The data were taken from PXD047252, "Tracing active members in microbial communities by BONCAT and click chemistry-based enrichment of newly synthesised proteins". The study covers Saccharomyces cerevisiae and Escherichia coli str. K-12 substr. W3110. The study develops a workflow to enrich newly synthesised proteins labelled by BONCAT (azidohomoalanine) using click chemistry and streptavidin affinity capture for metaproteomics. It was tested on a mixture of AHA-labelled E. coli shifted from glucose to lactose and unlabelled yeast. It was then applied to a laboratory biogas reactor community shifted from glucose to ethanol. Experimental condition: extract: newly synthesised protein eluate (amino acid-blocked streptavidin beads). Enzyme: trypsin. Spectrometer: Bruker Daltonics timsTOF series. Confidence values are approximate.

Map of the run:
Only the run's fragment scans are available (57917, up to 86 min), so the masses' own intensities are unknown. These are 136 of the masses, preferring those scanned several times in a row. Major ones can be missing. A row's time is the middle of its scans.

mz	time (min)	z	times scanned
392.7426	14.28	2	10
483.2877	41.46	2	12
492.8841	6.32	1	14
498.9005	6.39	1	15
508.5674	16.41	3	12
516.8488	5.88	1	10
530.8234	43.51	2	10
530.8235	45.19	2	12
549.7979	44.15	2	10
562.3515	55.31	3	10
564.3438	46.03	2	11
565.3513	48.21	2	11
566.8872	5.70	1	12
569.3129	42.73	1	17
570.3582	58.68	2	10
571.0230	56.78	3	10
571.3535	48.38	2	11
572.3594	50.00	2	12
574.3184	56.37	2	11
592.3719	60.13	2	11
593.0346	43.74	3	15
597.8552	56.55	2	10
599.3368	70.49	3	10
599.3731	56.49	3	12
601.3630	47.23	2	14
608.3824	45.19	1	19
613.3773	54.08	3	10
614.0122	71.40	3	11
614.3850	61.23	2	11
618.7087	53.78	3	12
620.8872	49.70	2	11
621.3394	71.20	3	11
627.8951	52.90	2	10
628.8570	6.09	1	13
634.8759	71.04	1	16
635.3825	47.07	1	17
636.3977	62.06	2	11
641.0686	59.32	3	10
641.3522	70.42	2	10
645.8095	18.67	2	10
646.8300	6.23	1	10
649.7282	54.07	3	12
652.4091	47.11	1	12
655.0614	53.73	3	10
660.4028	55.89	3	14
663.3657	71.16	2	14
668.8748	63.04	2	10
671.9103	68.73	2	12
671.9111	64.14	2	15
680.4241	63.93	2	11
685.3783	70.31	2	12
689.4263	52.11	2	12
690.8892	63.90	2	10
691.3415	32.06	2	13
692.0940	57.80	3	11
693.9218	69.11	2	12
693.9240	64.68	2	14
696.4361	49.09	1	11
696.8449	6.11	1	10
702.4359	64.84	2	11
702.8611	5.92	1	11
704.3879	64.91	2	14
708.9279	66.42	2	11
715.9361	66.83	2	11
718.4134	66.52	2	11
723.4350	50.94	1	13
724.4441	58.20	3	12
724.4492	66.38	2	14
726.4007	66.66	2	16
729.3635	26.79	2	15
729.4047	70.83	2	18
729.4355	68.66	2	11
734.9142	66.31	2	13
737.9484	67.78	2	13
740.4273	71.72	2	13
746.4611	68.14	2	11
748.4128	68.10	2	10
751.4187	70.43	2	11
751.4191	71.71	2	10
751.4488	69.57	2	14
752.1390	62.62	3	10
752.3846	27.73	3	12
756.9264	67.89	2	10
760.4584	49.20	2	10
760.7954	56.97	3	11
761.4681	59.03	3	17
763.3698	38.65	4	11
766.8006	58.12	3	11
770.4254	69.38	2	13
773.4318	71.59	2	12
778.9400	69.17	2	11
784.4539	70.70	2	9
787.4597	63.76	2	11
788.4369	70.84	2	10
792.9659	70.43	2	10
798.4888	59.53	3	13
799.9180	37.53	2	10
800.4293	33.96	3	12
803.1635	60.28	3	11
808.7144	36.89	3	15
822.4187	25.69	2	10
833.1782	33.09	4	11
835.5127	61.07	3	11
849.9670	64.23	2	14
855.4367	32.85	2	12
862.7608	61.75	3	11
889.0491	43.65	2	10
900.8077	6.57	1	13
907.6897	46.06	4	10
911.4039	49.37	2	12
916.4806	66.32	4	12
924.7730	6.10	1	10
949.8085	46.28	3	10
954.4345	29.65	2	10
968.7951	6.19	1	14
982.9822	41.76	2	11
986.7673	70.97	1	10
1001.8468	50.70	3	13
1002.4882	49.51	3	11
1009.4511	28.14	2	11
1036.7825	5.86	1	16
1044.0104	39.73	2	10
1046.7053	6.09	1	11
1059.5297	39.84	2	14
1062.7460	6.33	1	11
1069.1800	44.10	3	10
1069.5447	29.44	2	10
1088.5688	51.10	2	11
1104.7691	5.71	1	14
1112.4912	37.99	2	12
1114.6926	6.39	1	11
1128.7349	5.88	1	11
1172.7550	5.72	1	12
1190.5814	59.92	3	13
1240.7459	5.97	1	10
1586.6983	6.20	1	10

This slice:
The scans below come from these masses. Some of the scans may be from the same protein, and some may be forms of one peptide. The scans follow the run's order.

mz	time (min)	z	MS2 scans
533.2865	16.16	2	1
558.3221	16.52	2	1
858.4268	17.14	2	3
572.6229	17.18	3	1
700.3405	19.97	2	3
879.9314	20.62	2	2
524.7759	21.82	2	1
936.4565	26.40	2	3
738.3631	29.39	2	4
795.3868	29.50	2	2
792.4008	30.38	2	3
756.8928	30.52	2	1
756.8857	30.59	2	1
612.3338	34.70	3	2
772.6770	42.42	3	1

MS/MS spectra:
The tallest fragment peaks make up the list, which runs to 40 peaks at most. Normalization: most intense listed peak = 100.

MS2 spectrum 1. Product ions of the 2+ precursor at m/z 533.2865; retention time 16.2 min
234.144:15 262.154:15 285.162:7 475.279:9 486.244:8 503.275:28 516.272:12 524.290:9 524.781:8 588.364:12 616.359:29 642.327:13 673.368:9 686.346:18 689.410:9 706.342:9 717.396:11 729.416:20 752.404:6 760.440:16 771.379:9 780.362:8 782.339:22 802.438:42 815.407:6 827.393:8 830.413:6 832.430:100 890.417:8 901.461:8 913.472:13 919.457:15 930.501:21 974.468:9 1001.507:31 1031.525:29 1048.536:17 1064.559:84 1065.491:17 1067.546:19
Interpreted peaks:
- 234.144: y2 +SK
- 285.162: b2 +QR
- 503.275: b4 +AF
- 616.359: b5 +I
- 717.396: b6 +T
- 832.430: b7 +D
- 919.457: b8 +S
- 486.244: b4-NH3
- 815.407: b7-NH3
- 901.461: b8-H2O
- 689.410: a6
- 524.290: precursor-H2O++
- 524.781: precursor-NH3++
Possible sequences:
  QRAFITDSK | 99%

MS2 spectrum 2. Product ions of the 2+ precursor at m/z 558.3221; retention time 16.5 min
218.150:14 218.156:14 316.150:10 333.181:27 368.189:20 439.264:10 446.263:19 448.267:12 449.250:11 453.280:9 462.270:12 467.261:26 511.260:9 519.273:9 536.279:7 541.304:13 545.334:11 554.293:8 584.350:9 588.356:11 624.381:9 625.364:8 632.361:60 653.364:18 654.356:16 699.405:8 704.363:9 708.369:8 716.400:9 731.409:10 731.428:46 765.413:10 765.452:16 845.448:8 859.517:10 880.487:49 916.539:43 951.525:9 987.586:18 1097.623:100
Interpreted peaks:
- 218.150: y2 +AK
- 333.181: y3 +D
- 446.263: y4 +I
- 545.334: y5 +V
- 632.361: y6 +S
- 731.428: y7 +V
- 859.517: y8 +K
- 916.539: y9 +G
- 987.586: y10 +A
- 316.150: y3-NH3
- 368.189: b4-NH3
- 467.261: b5-NH3
- 554.293: b6-NH3
- 653.364: b7-NH3
- 765.452: b8-H2O
- 880.487: b9-H2O
- 951.525: b10-H2O
Possible sequences:
  QAGKVSVIDAK | 99%

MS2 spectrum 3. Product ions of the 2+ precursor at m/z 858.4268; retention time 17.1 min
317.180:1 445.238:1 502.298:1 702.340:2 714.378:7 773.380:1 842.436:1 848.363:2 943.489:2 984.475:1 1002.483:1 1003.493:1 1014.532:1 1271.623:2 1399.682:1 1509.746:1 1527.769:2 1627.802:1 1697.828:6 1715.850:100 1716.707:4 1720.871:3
Interpreted peaks:
- 502.298: y4
- 714.378: y6 +PD
- 842.436: y7 +Q
- 943.489: y8 +T
- 1271.623: y11 +QEA
- 1399.682: y12 +Q
- 1527.769: y13 +K
- 317.180: b3 +STK
- 445.238: b4 +Q
- 702.340: b6 +QE
- 773.380: b7 +A
- 1002.483: b9 +TQ
- 984.475: b9-H2O
- 1715.850: precursor
Possible sequences:
  STKQQEATQPDDVIR | 99%

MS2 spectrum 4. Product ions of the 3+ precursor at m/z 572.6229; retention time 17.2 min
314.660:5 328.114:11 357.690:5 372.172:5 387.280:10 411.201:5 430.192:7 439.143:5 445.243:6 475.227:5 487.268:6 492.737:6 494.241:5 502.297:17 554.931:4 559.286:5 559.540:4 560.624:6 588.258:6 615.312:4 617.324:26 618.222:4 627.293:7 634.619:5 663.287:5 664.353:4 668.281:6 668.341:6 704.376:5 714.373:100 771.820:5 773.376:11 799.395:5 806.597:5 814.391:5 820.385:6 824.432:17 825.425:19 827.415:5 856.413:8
Same neutral mass as scan 3, in a different charge state and at about the same time. Shared peaks include that scan's b4, b7, y4 and y6.
Interpreted peaks:
- 502.297: y4
- 617.324: y5 +D
- 714.373: y6 +P
- 357.690: y6++
- 445.243: b4
- 773.376: b7 +QEA
- 824.432: y7-H2O
- 856.413: b8-H2O
- 492.737: b9-H2O++
- 328.114: internal-PDD
- 430.192: internal-QEAT
Possible sequences:
  STKQQEATQPDDVIR | 90%

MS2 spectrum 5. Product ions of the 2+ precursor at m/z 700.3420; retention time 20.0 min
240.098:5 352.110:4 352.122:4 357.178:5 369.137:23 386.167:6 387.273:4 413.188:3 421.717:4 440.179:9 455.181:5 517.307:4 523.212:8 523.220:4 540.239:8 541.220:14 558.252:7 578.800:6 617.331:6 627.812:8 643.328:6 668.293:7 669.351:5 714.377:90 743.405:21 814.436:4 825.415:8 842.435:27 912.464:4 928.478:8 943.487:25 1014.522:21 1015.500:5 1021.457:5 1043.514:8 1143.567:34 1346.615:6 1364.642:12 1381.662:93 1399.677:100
Relative to scan 3, the neutral mass is about 316.17 Da lighter. Recurring here: scan 3's y6, y7 and y8. Moved by the same mass: that scan's b6 to 386.167 (b3 here).
Interpreted peaks:
- 387.273: y3 +VIR
- 617.331: y5 +DD
- 714.377: y6 +P
- 842.435: y7 +Q
- 421.717: y7++
- 943.487: y8 +T
- 1014.522: y9 +A
- 1143.567: y10 +E
- 386.167: b3 +QQE
- 558.252: b5 +AT
- 825.415: y7-NH3
- 627.812: y11-NH3++
- 240.098: b2-NH3
- 369.137: b3-NH3
- 440.179: b4-NH3
- 540.239: b5-H2O
- 541.220: b5-NH3
- 668.293: b6-H2O
- 1399.677: precursor
Possible sequences:
  QQEATQPDDVIR | 99%

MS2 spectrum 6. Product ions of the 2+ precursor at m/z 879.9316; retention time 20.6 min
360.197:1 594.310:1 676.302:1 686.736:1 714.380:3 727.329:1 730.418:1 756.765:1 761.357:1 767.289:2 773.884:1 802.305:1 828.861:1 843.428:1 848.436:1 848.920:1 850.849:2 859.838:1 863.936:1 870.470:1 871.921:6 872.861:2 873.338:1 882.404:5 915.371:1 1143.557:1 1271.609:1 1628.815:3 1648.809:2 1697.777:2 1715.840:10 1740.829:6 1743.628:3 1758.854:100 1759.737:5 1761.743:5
Interpreted peaks:
- 714.380: y6
- 1143.557: y10
- 1271.609: y11 +Q
- 1628.815: y14 +TKQ
- 727.329: b6-H2O
- 1758.854: precursor
Possible sequences:
  [Carbamyl]-STKQQEATQPDDVIR | 30%

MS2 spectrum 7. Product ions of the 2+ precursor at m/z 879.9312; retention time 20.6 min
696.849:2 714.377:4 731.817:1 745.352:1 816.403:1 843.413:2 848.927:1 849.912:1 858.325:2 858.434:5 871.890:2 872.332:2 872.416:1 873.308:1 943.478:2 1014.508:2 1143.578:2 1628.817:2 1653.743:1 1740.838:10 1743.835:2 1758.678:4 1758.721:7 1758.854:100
Interpreted peaks:
- 714.377: y6
- 943.478: y8 +TQ
- 1014.508: y9 +A
- 1143.578: y10 +E
- 1628.817: y14
- 745.352: b6
- 1758.854: precursor
Possible sequences:
  [Carbamyl]-STKQQEATQPDDVIR | 35%

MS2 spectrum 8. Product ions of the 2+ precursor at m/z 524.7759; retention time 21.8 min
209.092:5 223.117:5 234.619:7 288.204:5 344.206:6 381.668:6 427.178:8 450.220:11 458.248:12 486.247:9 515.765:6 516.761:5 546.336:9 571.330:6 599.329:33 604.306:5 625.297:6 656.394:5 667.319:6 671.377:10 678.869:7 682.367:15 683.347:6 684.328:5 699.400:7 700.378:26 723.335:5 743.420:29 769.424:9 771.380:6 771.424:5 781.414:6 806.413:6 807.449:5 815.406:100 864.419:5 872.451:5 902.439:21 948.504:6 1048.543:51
Compared with scan 1, this peptide measures about 17.02 Da lighter. Shifted by that mass: that scan's b4 to 486.247, b5 to 599.329, b6 to 700.378, b7 to 815.406, b8 to 902.439.
Interpreted peaks:
- 450.220: y4
- 781.414: y7 +AFI
- 486.247: b4
- 599.329: b5 +I
- 700.378: b6 +T
- 815.406: b7 +D
- 902.439: b8 +S
- 234.619: b4-H2O++
- 682.367: b6-H2O
- 683.347: b6-NH3
- 458.248: a4
- 515.765: precursor-H2O++
- 1048.543: precursor
Possible sequences:
  [Gln->pyro-Glu]-QRAFITDSK | 99%

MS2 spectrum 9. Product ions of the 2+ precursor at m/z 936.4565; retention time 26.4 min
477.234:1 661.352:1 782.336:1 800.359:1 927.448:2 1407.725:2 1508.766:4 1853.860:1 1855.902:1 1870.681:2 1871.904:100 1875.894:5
Interpreted peaks:
- 477.234: y5
- 661.352: y7 +AL
- 1407.725: y14
- 1508.766: y15 +T
- 800.359: b7
Possible sequences:
  TFDTPTHPNSLALSADGK | 90%

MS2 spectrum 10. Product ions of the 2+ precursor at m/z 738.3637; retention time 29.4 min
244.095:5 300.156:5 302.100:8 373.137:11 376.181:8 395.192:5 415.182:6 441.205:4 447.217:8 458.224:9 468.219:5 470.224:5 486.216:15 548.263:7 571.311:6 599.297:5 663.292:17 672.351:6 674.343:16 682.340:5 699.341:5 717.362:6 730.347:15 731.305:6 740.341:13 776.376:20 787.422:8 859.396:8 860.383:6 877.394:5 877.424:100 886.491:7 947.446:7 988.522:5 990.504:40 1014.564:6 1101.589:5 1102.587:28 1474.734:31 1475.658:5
Interpreted peaks:
- 376.181: y3 +DNK
- 447.217: y4 +A
- 548.263: y5 +T
- 663.292: y6 +D
- 776.376: y7 +I
- 877.424: y8 +T
- 990.504: y9 +I
- 244.095: b3 +ADG
- 373.137: b4 +E
- 486.216: b5 +L
- 599.297: b6 +I
- 860.383: y8-NH3
- 682.340: b7-H2O
- 458.224: a5
- 300.156: internal-GEL
- 302.100: internal-DGE
- 415.182: internal-DGEL
Possible sequences:
  ADGELITIDTADNK | 99%

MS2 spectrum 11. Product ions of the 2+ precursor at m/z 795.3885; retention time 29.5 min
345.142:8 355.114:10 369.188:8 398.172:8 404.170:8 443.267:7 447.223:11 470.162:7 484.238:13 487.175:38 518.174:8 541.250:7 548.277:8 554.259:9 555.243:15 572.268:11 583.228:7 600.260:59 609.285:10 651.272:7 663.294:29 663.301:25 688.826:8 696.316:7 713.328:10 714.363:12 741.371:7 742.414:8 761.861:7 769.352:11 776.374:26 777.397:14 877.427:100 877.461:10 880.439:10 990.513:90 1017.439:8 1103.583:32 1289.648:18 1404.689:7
Compared with scan 10, the neutral mass is about 114.05 Da heavier. Recurring here: that scan's y4, y5, y6, y7, y8 and y9. Moved by the same mass: that scan's b4 to 487.175 (b5 here), b5 to 600.260 (b6 here).
Interpreted peaks:
- 447.223: y4
- 548.277: y5 +T
- 663.294: y6 +D
- 776.374: y7 +I
- 877.427: y8 +T
- 990.513: y9 +I
- 1103.583: y10 +L
- 1289.648: y12 +GE
- 1404.689: y13 +D
- 487.175: b5
- 600.260: b6 +L
- 583.228: b6-NH3
- 696.316: b7-NH3
- 572.268: a6
Possible sequences:
  NADGELITIDTADNK | 99%

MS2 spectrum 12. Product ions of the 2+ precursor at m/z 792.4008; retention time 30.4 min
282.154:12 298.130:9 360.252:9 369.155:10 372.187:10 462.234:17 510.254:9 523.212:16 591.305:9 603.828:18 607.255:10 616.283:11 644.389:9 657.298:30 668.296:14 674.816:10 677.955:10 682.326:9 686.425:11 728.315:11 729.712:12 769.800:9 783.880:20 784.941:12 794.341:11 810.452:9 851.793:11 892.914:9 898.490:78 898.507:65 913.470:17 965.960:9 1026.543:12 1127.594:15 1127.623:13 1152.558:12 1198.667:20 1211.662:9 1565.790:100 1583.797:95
Compared with scan 5, the neutral mass is about 184.12 Da heavier. Shifted by that mass: that scan's y6 to 898.507 (y8 here), y7 to 1026.543 (y9 here), y8 to 1127.594 (y10 here).
Interpreted peaks:
- 686.425: y6
- 898.507: y8 +PD
- 1026.543: y9 +Q
- 1127.594: y10 +T
- 591.305: y11-NH3++
- 668.296: b6-H2O
- 682.326: b12-H2O++
- 783.880: precursor-NH3++
- 1583.797: precursor
Possible sequences:
  QQEATQPDDVIRIA | 80%

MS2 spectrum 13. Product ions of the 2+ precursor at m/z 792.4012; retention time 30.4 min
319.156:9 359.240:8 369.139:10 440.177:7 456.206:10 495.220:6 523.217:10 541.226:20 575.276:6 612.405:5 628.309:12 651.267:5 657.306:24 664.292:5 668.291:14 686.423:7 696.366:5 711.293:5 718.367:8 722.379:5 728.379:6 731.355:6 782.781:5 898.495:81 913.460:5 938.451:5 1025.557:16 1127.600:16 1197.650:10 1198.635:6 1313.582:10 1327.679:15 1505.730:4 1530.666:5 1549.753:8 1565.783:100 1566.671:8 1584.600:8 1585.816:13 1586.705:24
Compared with scan 5, this peptide measures about 184.12 Da heavier. Shifted by that mass: that scan's y6 to 898.495 (y8 here), y8 to 1127.600 (y10 here), y9 to 1198.635 (y11 here), y10 to 1327.679 (y12 here).
Interpreted peaks:
- 359.240: y3 +RIA
- 686.423: y6 +DVI
- 898.495: y8 +PD
- 1127.600: y10 +TQ
- 1198.635: y11 +A
- 1327.679: y12 +E
- 728.379: y13++ +Q
- 369.139: b3-NH3
- 440.177: b4-NH3
- 541.226: b5-NH3
- 668.291: b6-H2O
- 696.366: internal-PDDVIR
Possible sequences:
  QQEATQPDDVIRIA | 99%

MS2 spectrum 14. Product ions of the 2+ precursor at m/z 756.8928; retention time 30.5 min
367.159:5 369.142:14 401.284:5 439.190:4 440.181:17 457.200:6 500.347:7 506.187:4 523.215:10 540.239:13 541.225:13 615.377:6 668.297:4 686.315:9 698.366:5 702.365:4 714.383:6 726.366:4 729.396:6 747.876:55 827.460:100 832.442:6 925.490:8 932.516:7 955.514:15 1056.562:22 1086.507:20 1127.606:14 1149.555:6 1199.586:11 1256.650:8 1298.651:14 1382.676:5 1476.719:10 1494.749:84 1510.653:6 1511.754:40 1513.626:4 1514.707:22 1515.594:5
Relative to scan 13, this peptide measures about 71.02 Da lighter. Shifted by that mass: scan 13's y8 to 827.460 (y7 here), y10 to 1056.562 (y9 here), y11 to 1127.606 (y10 here), y12 to 1256.650 (y11 here).
Interpreted peaks:
- 401.284: y3 +IRI
- 500.347: y4 +V
- 615.377: y5 +D
- 827.460: y7 +PD
- 955.514: y8 +Q
- 1056.562: y9 +T
- 1127.606: y10 +A
- 1256.650: y11 +E
- 457.200: b4
- 686.315: b6 +TQ
- 369.142: b3-NH3
- 439.190: b4-H2O
- 440.181: b4-NH3
- 540.239: b5-H2O
- 541.225: b5-NH3
- 668.297: b6-H2O
- 747.876: precursor-H2O++
Possible sequences:
  QQEATQPDDVIRI | 90%

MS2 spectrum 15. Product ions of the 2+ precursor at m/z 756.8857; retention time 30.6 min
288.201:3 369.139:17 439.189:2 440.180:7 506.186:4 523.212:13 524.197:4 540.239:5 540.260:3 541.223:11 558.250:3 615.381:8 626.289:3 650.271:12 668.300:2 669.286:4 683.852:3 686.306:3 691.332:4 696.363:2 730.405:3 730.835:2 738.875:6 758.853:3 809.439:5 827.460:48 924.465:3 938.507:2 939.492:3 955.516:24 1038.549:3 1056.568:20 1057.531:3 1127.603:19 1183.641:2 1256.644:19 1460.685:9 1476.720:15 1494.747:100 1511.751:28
Same precursor as scan 14 and at about the same time. Recurring here: that scan's b6, y5, y7, y8, y9, y10 and y11.
Interpreted peaks:
- 288.201: y2 +RI
- 615.381: y5 +DVI
- 730.405: y6 +D
- 827.460: y7 +P
- 955.516: y8 +Q
- 1056.568: y9 +T
- 1127.603: y10 +A
- 1256.644: y11 +E
- 558.250: b5
- 686.306: b6 +Q
- 691.332: b12++
- 809.439: y7-H2O
- 1038.549: y9-H2O
- 683.852: y12-H2O++
- 369.139: b3-NH3
- 439.189: b4-H2O
- 440.180: b4-NH3
- 540.239: b5-H2O
- 541.223: b5-NH3
- 668.300: b6-H2O
- 669.286: b6-NH3
- 696.363: internal-PDDVIR
Possible sequences:
  QQEATQPDDVIRI | 99%

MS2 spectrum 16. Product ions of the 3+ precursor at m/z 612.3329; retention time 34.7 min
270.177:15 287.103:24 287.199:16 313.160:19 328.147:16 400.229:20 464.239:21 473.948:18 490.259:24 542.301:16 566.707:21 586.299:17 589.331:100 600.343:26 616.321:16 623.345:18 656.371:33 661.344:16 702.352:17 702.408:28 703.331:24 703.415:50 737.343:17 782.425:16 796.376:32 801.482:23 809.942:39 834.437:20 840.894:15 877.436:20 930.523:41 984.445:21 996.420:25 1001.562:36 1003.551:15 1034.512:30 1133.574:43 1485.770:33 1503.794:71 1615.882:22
Interpreted peaks:
- 490.259: y4
- 589.331: y5 +V
- 702.408: y6 +L
- 801.482: y7 +V
- 930.523: y8 +E
- 1001.562: y9 +A
- 1503.794: y14
- 834.437: b8
- 1034.512: b10 +AE
- 1133.574: b11 +V
- 1485.770: y14-H2O
Possible sequences:
  AFITDSKAAEVLVVDTR | 90%

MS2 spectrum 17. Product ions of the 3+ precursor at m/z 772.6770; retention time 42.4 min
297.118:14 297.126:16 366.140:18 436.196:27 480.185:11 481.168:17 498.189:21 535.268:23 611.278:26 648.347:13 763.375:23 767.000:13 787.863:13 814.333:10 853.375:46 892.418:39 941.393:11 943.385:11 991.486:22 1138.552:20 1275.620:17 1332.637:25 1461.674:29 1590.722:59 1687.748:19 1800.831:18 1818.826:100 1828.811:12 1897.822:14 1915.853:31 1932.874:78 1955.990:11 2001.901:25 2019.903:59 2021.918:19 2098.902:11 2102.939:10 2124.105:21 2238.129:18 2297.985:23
Interpreted peaks: none made
Possible sequences: no reliable match

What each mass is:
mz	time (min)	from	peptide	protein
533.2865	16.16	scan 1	QRAFITDSK	yncE
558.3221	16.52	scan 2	QAGKVSVIDAK	yncE
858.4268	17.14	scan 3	STKQQEATQPDDVIR	yncE
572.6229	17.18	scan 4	STKQQEATQPDDVIR	yncE
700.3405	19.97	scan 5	QQEATQPDDVIR	yncE
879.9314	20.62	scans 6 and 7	[Carbamyl]-STKQQEATQPDDVIR (only a guess)	yncE, if the peptide is right
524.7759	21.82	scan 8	[Gln->pyro-Glu]-QRAFITDSK	yncE
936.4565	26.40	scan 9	TFDTPTHPNSLALSADGK	yncE
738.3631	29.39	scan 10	ADGELITIDTADNK	yncE
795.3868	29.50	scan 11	NADGELITIDTADNK	yncE
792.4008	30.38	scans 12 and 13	QQEATQPDDVIRIA	yncE
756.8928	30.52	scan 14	QQEATQPDDVIRI	yncE
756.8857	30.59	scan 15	QQEATQPDDVIRI	yncE
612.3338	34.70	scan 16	AFITDSKAAEVLVVDTR	yncE
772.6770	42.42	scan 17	unknown	-

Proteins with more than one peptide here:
- Scans 1, 2, 3, 4, 5, 8, 9, 10, 11, 13, 14, 15 and 16: 10 peptides of Uncharacterized protein YncE (yncE, P76116). These scans cover residues 203-217, 243-261, 292-302, 309-326 and 336-352 of its 353 residues. Scans 6, 7 and 12 may belong here too.